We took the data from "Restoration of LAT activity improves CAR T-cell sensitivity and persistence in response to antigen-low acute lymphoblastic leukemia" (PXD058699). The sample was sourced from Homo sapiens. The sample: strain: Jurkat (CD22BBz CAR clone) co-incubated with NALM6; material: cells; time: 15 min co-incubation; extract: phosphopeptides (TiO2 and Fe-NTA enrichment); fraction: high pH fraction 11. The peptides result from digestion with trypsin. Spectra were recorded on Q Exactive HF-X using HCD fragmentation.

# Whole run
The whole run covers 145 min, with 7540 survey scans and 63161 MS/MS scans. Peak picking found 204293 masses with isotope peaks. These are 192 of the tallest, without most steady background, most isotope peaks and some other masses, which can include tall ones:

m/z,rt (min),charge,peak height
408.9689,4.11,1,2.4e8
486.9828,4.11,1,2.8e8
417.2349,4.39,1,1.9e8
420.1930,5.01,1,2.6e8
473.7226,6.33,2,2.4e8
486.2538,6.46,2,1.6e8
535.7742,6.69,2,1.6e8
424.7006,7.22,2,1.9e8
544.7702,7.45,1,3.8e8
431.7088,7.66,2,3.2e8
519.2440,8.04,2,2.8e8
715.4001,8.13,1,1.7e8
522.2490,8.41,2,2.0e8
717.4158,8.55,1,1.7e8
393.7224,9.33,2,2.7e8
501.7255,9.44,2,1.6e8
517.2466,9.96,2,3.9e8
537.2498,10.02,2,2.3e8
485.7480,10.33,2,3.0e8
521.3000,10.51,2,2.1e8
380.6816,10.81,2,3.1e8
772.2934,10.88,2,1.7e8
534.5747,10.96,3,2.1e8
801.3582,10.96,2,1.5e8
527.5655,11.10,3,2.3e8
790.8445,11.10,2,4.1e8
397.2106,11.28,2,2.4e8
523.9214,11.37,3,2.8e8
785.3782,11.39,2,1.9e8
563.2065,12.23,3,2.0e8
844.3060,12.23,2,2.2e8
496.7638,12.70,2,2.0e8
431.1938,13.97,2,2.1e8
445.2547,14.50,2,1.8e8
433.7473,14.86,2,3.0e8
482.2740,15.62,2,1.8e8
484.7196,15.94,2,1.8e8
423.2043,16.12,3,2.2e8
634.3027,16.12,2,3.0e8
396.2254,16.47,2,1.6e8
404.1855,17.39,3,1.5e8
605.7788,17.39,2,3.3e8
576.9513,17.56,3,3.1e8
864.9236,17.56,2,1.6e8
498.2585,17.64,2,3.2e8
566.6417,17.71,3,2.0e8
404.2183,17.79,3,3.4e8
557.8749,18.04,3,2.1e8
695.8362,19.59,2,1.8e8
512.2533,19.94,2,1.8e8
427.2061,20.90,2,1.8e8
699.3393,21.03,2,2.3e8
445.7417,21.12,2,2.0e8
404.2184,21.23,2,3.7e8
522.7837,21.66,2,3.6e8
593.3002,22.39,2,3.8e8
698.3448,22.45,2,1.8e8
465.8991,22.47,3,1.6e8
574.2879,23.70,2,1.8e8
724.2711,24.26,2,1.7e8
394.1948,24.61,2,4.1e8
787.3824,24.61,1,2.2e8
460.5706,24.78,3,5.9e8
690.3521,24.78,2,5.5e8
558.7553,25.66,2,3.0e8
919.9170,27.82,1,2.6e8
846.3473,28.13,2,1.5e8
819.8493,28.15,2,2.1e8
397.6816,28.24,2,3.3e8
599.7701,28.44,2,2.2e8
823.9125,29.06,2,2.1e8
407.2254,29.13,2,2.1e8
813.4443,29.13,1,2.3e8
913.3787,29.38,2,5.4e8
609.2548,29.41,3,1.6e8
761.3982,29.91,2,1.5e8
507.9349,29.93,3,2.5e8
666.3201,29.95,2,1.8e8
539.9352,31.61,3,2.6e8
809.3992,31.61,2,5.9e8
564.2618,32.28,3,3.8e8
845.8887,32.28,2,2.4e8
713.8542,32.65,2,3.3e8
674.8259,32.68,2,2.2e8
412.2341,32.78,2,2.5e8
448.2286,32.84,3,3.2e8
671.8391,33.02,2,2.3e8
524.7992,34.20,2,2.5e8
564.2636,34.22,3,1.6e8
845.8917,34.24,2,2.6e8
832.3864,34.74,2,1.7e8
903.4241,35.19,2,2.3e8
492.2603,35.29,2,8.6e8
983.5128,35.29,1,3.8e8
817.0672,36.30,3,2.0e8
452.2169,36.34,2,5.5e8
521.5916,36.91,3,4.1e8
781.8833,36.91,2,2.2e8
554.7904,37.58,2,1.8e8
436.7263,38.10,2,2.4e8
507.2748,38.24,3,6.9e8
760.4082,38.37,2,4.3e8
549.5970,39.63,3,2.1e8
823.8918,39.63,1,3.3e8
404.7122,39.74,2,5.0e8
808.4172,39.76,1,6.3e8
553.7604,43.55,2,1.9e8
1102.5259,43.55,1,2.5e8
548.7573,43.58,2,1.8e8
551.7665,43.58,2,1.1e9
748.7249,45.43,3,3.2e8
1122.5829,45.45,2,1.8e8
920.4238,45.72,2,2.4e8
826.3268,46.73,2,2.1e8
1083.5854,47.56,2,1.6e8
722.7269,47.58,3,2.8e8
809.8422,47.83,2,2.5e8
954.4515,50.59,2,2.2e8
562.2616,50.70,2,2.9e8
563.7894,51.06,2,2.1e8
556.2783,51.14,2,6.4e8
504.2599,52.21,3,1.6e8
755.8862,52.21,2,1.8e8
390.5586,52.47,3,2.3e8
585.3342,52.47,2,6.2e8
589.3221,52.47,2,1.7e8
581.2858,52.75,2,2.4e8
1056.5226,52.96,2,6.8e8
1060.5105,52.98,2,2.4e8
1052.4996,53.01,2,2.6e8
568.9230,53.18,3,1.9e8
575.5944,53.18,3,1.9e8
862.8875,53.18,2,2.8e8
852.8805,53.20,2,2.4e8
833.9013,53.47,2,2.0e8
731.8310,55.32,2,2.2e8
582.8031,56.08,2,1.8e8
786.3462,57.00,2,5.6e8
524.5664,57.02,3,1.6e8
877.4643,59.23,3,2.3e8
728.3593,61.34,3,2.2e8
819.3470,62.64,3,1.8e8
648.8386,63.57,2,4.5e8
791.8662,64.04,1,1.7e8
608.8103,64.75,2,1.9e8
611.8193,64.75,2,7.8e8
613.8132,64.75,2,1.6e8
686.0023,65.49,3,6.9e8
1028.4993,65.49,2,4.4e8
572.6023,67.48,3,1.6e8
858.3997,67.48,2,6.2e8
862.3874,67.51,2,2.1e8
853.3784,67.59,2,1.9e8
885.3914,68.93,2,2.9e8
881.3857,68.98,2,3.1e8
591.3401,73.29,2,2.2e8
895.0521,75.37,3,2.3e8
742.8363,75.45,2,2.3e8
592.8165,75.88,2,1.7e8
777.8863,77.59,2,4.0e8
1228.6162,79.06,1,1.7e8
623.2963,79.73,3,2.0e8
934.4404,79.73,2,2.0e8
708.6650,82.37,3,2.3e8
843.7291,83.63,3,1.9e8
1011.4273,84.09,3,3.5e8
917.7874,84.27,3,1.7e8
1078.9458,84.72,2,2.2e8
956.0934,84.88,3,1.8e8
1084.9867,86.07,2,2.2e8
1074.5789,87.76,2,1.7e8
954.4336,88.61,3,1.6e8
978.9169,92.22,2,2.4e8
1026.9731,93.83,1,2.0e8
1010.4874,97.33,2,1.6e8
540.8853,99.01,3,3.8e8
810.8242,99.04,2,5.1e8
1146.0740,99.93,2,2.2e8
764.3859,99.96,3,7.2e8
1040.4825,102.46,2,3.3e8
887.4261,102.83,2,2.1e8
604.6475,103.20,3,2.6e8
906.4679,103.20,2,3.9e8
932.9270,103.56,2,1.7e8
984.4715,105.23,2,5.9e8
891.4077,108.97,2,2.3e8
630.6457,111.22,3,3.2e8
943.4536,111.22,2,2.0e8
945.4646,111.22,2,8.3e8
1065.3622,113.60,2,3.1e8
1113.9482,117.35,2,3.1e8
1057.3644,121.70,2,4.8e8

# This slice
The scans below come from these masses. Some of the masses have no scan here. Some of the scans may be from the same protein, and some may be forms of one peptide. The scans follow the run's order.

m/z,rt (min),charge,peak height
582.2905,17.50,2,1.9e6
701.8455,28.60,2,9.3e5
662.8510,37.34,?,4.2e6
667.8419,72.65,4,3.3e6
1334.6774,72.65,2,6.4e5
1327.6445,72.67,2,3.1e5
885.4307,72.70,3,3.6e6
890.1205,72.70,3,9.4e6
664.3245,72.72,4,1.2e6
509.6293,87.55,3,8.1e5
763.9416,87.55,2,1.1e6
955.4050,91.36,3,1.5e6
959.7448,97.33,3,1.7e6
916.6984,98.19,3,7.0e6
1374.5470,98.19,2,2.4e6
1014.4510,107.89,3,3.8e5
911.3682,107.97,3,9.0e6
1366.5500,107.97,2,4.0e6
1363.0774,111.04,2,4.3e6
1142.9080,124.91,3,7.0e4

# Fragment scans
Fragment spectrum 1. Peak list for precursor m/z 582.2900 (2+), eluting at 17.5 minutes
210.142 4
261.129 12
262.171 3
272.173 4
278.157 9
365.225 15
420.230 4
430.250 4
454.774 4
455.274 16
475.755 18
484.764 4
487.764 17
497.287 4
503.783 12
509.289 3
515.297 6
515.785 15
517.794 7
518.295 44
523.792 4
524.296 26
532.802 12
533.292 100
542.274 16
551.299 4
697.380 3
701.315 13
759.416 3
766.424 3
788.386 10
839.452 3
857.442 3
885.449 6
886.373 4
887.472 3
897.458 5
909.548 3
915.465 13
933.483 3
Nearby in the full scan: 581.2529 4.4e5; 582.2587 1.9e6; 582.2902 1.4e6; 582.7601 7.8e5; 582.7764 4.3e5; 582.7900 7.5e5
Matched peaks: 551.299 [y5] | 909.548 [y8] | 455.274 [y8++] | 262.171 [y2-H2O] | 515.297 [b5-H3PO4] | 915.465 [b9-H3PO4] | 533.292 [prec-H3PO4++]
Possible sequences:
1. SS(ph)PVR(+6)PSSEK(+4) | toss-up
2. S(ph)SPVR(+6)PSSEK(+4) | long shot

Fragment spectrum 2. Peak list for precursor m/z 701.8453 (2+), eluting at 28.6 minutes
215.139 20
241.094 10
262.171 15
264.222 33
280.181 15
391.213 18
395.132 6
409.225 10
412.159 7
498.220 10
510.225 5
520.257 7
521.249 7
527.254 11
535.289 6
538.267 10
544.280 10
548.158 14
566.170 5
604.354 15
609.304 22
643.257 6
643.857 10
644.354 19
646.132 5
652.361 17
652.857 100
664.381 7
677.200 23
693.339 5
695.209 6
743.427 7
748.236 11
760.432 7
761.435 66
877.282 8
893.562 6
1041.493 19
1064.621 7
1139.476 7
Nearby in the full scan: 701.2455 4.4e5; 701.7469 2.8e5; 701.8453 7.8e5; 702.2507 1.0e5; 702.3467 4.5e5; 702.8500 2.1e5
Matched peaks: 264.222 [y2] | 664.381 [y6] | 761.435 [y7] | 893.562 [y8] | 1064.621 [y10] | 1139.476 [b11] | 743.427 [y7-H2O] | 241.094 [b3-H3PO4] | 412.159 [b5-H3PO4] | 544.280 [b6-H3PO4] | 1041.493 [b11-H3PO4] | 521.249 [b11-H3PO4++] | 652.857 [prec-H3PO4++] | 693.339 [prec-NH3++] | 498.220 [internal-PPSTD]
Possible sequences:
1. S(ph)GNGNK(+4)PPSTDLK(+4) | very likely

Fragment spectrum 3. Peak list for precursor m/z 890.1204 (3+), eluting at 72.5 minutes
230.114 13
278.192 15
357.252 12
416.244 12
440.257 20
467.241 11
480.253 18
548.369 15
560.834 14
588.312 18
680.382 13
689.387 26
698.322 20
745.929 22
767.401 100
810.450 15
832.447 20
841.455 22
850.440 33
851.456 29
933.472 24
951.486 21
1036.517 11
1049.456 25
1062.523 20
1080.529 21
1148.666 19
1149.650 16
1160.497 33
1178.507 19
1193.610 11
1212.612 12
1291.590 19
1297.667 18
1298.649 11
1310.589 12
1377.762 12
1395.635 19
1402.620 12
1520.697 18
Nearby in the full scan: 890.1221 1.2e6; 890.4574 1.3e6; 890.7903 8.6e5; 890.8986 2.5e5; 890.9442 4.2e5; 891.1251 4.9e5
Matched peaks: 440.257 [y4] | 767.401 [y7] | 1049.456 [y9] | 1178.507 [y10] | 1291.590 [y11] | 1520.697 [y13] | 416.244 [b4] | 548.369 [b5] | 1148.666 [b10] | 1377.762 [b12] | 689.387 [b12++] | 745.929 [b13++] | 810.450 [b14++] | 951.486 [b16++] | 850.440 [y8-H3PO4] | 1080.529 [y10-H3PO4] | 1160.497 [y10-H2O] | 1193.610 [y11-H3PO4] | 1402.620 [y12-NH3] | 680.382 [b12-H2O++] | 230.114 [internal-TQ]
Possible sequences:
1. K(+4)PDAK(+4)PENFITQIETT(ph)PTETASR(+6) | very likely

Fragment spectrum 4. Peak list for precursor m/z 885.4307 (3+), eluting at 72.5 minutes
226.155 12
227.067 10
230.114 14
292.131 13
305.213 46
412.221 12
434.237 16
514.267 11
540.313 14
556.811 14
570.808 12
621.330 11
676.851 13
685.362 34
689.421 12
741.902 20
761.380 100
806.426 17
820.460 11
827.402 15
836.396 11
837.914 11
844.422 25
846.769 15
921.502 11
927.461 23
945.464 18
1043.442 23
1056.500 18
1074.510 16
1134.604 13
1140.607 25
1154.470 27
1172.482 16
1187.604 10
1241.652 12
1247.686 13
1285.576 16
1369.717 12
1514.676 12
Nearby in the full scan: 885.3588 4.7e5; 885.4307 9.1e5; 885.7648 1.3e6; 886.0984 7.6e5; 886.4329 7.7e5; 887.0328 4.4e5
Matched peaks: 434.237 [y4] | 761.380 [y7] | 1043.442 [y9] | 1172.482 [y10] | 1285.576 [y11] | 1514.676 [y13] | 226.155 [b2] | 412.221 [b4] | 540.313 [b5] | 514.267 [b9++] | 1140.607 [b10] | 570.808 [b10++] | 1241.652 [b11] | 621.330 [b11++] | 1369.717 [b12] | 685.362 [b12++] | 741.902 [b13++] | 806.426 [b14++] | 844.422 [y8-H3PO4] | 945.464 [y9-H3PO4] | 1074.510 [y10-H3PO4] | 1154.470 [y10-H2O] | 1187.604 [y11-H3PO4] | 676.851 [b12-NH3++] | 230.114 [internal-TQ]
Possible sequences:
1. KPDAKPENFITQIETT(ph)PTETASR | near certain

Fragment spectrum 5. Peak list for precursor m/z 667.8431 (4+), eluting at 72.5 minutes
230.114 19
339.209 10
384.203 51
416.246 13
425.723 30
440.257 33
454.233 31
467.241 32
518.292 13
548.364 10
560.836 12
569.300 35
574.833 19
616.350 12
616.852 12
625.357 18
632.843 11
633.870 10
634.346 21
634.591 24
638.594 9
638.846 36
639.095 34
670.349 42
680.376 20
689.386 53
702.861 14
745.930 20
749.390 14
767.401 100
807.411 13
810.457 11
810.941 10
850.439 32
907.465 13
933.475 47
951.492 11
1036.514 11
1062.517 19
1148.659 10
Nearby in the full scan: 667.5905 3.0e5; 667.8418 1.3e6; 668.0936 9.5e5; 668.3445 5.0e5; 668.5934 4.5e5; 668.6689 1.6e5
Same neutral mass as scan 3, at another charge and at about the same time. Shared peaks include scan 3's b4, b5, b10, b12++, b13++, b14++, y4 and y7.
Matched peaks: 339.209 [y3] | 440.257 [y4] | 569.300 [y5] | 670.349 [y6] | 767.401 [y7] | 384.203 [y7++] | 416.246 [b4] | 548.364 [b5] | 518.292 [b9++] | 1148.659 [b10] | 574.833 [b10++] | 625.357 [b11++] | 689.386 [b12++] | 745.930 [b13++] | 810.457 [b14++] | 749.390 [y7-H2O] | 850.439 [y8-H3PO4] | 425.723 [y8-H3PO4++] | 616.350 [b11-H2O++] | 680.376 [b12-H2O++] | 230.114 [internal-TQ] | 616.852 [b11-H2O++ M+1]
Possible sequences:
1. K(+4)PDAK(+4)PENFITQIETT(ph)PTETASR(+6) | near certain

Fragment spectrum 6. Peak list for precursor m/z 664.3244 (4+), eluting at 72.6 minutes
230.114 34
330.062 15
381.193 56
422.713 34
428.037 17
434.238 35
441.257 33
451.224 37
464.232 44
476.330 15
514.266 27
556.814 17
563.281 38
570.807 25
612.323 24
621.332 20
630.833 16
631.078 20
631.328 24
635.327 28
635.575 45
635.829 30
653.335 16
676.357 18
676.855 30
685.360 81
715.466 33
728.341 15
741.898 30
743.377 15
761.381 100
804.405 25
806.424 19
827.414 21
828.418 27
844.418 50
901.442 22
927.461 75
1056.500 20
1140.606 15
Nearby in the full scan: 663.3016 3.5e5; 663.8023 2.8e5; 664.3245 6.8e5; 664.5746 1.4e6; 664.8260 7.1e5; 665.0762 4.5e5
The same neutral mass as scan 4, at another charge and at about the same time. Recurring here: scan 4's b10, b10++, b11++, b12++, b13++, b14++, y4 and y7.
Matched peaks: 434.238 [y4] | 563.281 [y5] | 761.381 [y7] | 381.193 [y7++] | 514.266 [b9++] | 1140.606 [b10] | 570.807 [b10++] | 621.332 [b11++] | 685.360 [b12++] | 741.898 [b13++] | 806.424 [b14++] | 743.377 [y7-H2O] | 844.418 [y8-H3PO4] | 422.713 [y8-H3PO4++] | 612.323 [b11-H2O++] | 676.357 [b12-H2O++] | 230.114 [internal-TQ]
Possible sequences:
1. KPDAKPENFITQIETT(ph)PTETASR | very likely

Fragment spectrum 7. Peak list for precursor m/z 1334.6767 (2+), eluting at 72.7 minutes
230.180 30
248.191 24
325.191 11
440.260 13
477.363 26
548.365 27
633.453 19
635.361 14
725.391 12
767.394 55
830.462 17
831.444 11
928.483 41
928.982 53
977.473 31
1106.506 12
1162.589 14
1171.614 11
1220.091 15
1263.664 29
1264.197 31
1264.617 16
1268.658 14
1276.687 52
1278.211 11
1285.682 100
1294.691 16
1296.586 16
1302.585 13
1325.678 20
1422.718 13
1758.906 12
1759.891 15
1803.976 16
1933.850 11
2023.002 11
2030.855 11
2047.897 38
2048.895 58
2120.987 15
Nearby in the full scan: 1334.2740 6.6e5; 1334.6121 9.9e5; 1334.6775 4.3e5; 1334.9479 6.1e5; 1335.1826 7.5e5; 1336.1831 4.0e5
Same neutral mass as scan 3, in a different charge state and at about the same time. Shared peaks include scan 3's b5, y4 and y7.
Matched peaks: 440.260 [y4] | 767.394 [y7] | 2120.987 [y18] | 1162.589 [y20++] | 1220.091 [y21++] | 230.180 [b2] | 548.365 [b5] | 1422.718 [y13-H3PO4] | 2023.002 [y18-H3PO4] | 1803.976 [b16-H3PO4] | 1285.682 [prec-H3PO4++] | 1325.678 [prec-H2O++]
Possible sequences:
1. K(+4)PDAK(+4)PENFITQIETT(ph)PTETASR(+6) | likely
2. K(+4)PDAK(+4)PENFITQIET(ph)TPTETASR(+6) | long shot
3. K(+4)PDAK(+4)PENFIT(ph)QIETTPTETASR(+6) | long shot

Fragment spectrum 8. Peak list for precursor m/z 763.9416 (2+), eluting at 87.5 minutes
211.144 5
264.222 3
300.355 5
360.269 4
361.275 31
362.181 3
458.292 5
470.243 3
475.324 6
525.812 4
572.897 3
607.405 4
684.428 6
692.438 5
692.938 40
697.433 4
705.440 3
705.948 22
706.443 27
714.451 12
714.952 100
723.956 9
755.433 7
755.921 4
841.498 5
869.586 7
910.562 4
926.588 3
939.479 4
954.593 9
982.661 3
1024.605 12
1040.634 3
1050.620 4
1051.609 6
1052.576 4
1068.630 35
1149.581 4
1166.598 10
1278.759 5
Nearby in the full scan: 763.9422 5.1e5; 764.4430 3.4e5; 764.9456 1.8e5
Matched peaks: 264.222 [y2] | 361.275 [y3] | 475.324 [y4] | 869.586 [y8] | 982.661 [y9] | 572.897 [y10++] | 939.479 [b8] | 470.243 [b8++] | 1052.576 [b9] | 1166.598 [b10] | 458.292 [y4-NH3] | 607.405 [y11-H3PO4++] | 841.498 [b8-H3PO4] | 954.593 [b9-H3PO4] | 1068.630 [b10-H3PO4] | 1149.581 [b10-NH3] | 1278.759 [b12-H3PO4] | 714.952 [prec-H3PO4++] | 755.433 [prec-NH3++] | 211.144 [internal-LP]
Possible sequences:
1. NTS(ph)R(+6)LPLALNPLK(+4) | very likely
2. NT(ph)SR(+6)LPLALNPLK(+4) | long shot

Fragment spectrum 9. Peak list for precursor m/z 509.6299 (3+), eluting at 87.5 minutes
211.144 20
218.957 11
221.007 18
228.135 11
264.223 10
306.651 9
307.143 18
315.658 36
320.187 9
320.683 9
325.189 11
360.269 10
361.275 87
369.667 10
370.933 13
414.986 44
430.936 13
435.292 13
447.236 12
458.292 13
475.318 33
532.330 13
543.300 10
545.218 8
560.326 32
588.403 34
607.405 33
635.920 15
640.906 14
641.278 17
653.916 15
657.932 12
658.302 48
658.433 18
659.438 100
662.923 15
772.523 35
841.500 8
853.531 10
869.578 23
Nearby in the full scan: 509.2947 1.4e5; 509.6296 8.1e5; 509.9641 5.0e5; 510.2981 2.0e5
Same neutral mass as scan 8, at another charge and at about the same time. Recurring here: that scan's y2, y3, y4 and y8.
Matched peaks: 264.223 [y2] | 361.275 [y3] | 475.318 [y4] | 588.403 [y5] | 659.438 [y6] | 772.523 [y7] | 869.578 [y8] | 435.292 [y8++] | 545.218 [b4] | 658.302 [b5] | 458.292 [y4-NH3] | 607.405 [y11-H3PO4++] | 657.932 [y12-H3PO4++] | 560.326 [b5-H3PO4] | 641.278 [b5-NH3] | 369.667 [b6-NH3++] | 841.500 [b8-H3PO4] | 211.144 [internal-LP] | 228.135 [internal-LN] | 325.189 [internal-LNP] | 658.433 [y12-H3PO4++ M+1]
Possible sequences:
1. NTS(ph)R(+6)LPLALNPLK(+4) | very likely
2. NT(ph)SR(+6)LPLALNPLK(+4) | long shot

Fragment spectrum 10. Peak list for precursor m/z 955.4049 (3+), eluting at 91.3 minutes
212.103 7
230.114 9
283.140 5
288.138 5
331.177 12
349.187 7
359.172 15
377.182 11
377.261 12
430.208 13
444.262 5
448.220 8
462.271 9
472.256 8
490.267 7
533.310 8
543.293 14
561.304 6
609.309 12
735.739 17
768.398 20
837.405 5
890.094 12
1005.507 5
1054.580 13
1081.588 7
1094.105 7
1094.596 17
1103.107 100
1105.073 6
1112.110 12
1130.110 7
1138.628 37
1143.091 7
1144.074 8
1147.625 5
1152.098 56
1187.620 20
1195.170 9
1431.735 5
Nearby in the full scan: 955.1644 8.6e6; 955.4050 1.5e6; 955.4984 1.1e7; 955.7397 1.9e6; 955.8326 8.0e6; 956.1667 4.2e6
Matched peaks: -
Possible sequences: unidentified

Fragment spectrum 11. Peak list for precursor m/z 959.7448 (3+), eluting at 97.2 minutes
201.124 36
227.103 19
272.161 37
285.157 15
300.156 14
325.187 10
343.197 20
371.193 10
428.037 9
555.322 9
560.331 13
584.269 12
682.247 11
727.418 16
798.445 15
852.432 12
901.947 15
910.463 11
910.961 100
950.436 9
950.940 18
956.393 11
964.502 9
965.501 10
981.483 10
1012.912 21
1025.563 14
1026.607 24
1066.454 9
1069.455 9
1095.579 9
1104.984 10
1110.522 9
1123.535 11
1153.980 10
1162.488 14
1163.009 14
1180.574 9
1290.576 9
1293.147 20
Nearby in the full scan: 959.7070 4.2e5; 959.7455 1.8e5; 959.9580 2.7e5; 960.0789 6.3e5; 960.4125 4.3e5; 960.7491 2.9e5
Matched peaks: -
Possible sequences: unknown

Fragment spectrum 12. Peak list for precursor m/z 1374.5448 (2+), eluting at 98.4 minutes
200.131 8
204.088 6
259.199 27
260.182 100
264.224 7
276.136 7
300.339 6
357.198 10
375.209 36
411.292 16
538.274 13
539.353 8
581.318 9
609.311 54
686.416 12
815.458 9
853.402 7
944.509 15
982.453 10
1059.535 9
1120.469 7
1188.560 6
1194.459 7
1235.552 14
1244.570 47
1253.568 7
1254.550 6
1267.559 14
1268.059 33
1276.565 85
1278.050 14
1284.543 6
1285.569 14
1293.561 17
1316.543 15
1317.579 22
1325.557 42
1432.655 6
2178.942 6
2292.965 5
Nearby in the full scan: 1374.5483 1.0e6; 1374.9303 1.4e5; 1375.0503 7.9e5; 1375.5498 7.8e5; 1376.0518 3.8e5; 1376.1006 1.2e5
Matched peaks: 264.224 [y2] | 411.292 [y3] | 539.353 [y4] | 686.416 [y5] | 815.458 [y6] | 944.509 [y7] | 1059.535 [y8] | 1188.560 [y9] | 1432.655 [y11] | 260.182 [b2] | 375.209 [b3] | 538.274 [b4] | 609.311 [b5] | 853.402 [b7] | 982.453 [b8] | 357.198 [b3-H2O] | 581.318 [a5] | 1325.557 [prec-H3PO4++] | 276.136 [internal-FQ]
Possible sequences:
1. R(+6)PDYAPM(ox)ES(ph)S(ph)DEEDEEFQFIK(+4) | near certain

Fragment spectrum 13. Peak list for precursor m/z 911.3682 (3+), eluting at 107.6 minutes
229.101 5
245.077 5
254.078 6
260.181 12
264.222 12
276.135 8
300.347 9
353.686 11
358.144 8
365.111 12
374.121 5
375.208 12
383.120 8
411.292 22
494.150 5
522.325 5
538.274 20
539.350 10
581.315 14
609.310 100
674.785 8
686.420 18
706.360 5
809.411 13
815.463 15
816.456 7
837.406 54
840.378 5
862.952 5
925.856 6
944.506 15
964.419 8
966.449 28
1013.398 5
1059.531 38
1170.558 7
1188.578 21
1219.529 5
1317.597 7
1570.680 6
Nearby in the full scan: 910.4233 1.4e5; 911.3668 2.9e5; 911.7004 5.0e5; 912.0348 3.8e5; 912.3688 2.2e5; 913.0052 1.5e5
Against scan 12, this peptide measures about 15.99 Da lighter. Shared peaks include that scan's y2, y3, y4, y5, y6, y7, y8 and y9. Shifted by that mass: that scan's b7 to 837.406, b8 to 966.449.
Matched peaks: 264.222 [y2] | 411.292 [y3] | 539.350 [y4] | 686.420 [y5] | 815.463 [y6] | 944.506 [y7] | 1059.531 [y8] | 1188.578 [y9] | 260.181 [b2] | 375.208 [b3] | 538.274 [b4] | 609.310 [b5] | 706.360 [b6] | 353.686 [b6++] | 837.406 [b7] | 966.449 [b8] | 522.325 [y4-NH3] | 1170.558 [y9-H2O] | 1013.398 [y16-H3PO4++] | 581.315 [a5] | 809.411 [a7] | 229.101 [internal-PM] | 245.077 [internal-DE] | 276.135 [internal-FQ] | 358.144 [internal-PME] | 374.121 [internal-DEE]
Possible sequences:
1. R(+6)PDYAPMES(ph)S(ph)DEEDEEFQFIK(+4) | near certain

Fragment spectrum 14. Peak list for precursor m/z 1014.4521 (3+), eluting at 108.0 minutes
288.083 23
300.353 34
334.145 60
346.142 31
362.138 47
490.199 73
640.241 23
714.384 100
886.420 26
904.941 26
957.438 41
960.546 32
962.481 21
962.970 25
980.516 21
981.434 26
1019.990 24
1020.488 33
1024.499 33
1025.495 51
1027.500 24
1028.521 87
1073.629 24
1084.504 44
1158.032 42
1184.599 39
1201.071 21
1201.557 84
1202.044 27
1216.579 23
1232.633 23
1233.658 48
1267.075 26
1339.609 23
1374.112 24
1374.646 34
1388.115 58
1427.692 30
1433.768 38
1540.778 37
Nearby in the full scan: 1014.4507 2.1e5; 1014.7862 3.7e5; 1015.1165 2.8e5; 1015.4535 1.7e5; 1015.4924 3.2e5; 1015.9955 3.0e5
Matched peaks: 714.384 [y6] | 960.546 [y8] | 1073.629 [y9] | 1233.658 [y10] | 1433.768 [y12] | 904.941 [y15++] | 962.481 [y16++] | 1019.990 [y17++] | 1084.504 [y18++] | 1158.032 [y19++] | 1201.557 [y20++] | 1339.609 [y22++] | 640.241 [b5] | 1374.112 [y23-H3PO4++] | 1020.488 [y17++ M+1]
Possible sequences:
1. VPS(ph)FESFEDDC(cam)SQSLC(cam)LNK(+4)PTMSFK(+4) | near certain

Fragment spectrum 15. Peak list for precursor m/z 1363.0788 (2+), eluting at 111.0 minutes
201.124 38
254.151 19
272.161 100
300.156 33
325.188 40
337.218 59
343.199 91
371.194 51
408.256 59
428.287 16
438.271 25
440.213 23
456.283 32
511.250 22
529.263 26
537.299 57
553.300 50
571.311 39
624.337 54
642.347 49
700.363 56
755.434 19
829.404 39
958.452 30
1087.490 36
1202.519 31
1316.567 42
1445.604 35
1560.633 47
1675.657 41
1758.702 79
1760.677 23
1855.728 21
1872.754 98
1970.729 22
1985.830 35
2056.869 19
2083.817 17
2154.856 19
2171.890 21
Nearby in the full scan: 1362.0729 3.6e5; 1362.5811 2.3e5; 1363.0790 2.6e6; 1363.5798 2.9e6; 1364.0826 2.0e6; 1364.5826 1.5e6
Matched peaks: 337.218 [y2] | 408.256 [y3] | 537.299 [y4] | 700.363 [y5] | 829.404 [y6] | 958.452 [y7] | 1087.490 [y8] | 1202.519 [y9] | 1316.567 [y10] | 1445.604 [y11] | 1560.633 [y12] | 1675.657 [y13] | 1970.729 [y15] | 2083.817 [y16] | 2154.856 [y17] | 201.124 [b2] | 272.161 [b3] | 343.199 [b4] | 456.283 [b5] | 571.311 [b6] | 642.347 [b7] | 755.434 [b8] | 1758.702 [y14-H3PO4] | 1872.754 [y15-H3PO4] | 1985.830 [y16-H3PO4] | 2056.869 [y17-H3PO4] | 2171.890 [y18-H3PO4] | 254.151 [b3-H2O] | 325.188 [b4-H2O] | 438.271 [b5-H2O] | 553.300 [b6-H2O] | 624.337 [b7-H2O] | 428.287 [a5] | 300.156 [internal-ALD] | 371.194 [internal-AALD]
Possible sequences:
1. SLAALDALNT(ph)DDENDEEEYEAWK(+4) | near certain

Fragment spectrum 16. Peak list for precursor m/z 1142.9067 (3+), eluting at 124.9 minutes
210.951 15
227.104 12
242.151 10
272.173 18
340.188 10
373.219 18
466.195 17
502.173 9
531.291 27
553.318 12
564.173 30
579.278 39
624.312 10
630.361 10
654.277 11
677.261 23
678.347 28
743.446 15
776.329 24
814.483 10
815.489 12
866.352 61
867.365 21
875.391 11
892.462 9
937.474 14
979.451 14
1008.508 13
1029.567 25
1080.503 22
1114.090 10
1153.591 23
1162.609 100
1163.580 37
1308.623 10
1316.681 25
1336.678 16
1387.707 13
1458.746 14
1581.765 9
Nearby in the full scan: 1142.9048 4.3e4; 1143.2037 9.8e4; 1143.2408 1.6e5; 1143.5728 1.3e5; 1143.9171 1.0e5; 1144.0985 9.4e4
Matched peaks: 272.173 [y2] | 373.219 [y3] | 531.291 [y5] | 630.361 [y6] | 743.446 [y7] | 814.483 [y8] | 1029.567 [y10] | 1316.681 [y13] | 1387.707 [y14] | 1458.746 [y15] | 1114.090 [y21++] | 1162.609 [y22++] | 564.173 [b5] | 677.261 [b6] | 776.329 [b7] | 875.391 [b8] | 1153.591 [y22-H2O++] | 466.195 [b5-H3PO4] | 579.278 [b6-H3PO4] | 678.347 [b7-H3PO4] | 227.104 [internal-PE] | 340.188 [internal-PEL] | 624.312 [internal-PPWDK]
Possible sequences:
1. (ac)-AGS(ph)PELVVLDPPWDKELAAGTESQALVSATPR | near certain

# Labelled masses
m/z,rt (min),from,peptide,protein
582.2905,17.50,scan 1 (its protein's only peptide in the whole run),SS(ph)PVR(+6)PSSEK(+4) (only a guess),"KDM5B, if the peptide is right (rests on one peptide)"
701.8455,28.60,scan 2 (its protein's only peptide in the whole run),S(ph)GNGNK(+4)PPSTDLK(+4),RAB13 (rests on one peptide)
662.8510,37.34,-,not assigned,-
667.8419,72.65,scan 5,K(+4)PDAK(+4)PENFITQIETT(ph)PTETASR(+6),NSL1
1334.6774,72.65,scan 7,K(+4)PDAK(+4)PENFITQIETT(ph)PTETASR(+6) (site uncertain),NSL1
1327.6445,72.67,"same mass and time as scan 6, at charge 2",KPDAKPENFITQIETT(ph)PTETASR,NSL1
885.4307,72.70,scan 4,KPDAKPENFITQIETT(ph)PTETASR,NSL1
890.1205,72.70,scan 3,K(+4)PDAK(+4)PENFITQIETT(ph)PTETASR(+6),NSL1
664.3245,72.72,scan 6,KPDAKPENFITQIETT(ph)PTETASR,NSL1
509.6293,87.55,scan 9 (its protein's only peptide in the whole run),NTS(ph)R(+6)LPLALNPLK(+4) (site uncertain),CCDC15 (rests on one peptide)
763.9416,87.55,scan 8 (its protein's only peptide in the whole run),NTS(ph)R(+6)LPLALNPLK(+4) (site uncertain),CCDC15 (rests on one peptide)
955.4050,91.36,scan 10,not assigned,-
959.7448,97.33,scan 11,not assigned,-
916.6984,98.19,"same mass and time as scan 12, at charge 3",R(+6)PDYAPM(ox)ES(ph)S(ph)DEEDEEFQFIK(+4),MFAP1
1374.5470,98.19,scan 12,R(+6)PDYAPM(ox)ES(ph)S(ph)DEEDEEFQFIK(+4),MFAP1
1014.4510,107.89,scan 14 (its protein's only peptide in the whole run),VPS(ph)FESFEDDC(cam)SQSLC(cam)LNK(+4)PTMSFK(+4),ETS2 (rests on one peptide)
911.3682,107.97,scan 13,R(+6)PDYAPMES(ph)S(ph)DEEDEEFQFIK(+4),MFAP1
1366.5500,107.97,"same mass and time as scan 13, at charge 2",R(+6)PDYAPMES(ph)S(ph)DEEDEEFQFIK(+4),MFAP1
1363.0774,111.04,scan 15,SLAALDALNT(ph)DDENDEEEYEAWK(+4),MFAP1
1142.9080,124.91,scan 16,(ac)-AGS(ph)PELVVLDPPWDKELAAGTESQALVSATPR,NSL1

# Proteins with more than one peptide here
- Scans 3, 4, 5, 6, 7 and 16: 2 peptides of Kinetochore-associated protein NSL1 homolog (NSL1, Q96IY1). These scans cover residues 2-33 and 227-249 of its 281 residues.
- Scans 12, 13 and 15: 2 peptides of Microfibrillar-associated protein 1 (MFAP1, P55081). These scans cover residues 44-64 and 258-280 of its 439 residues.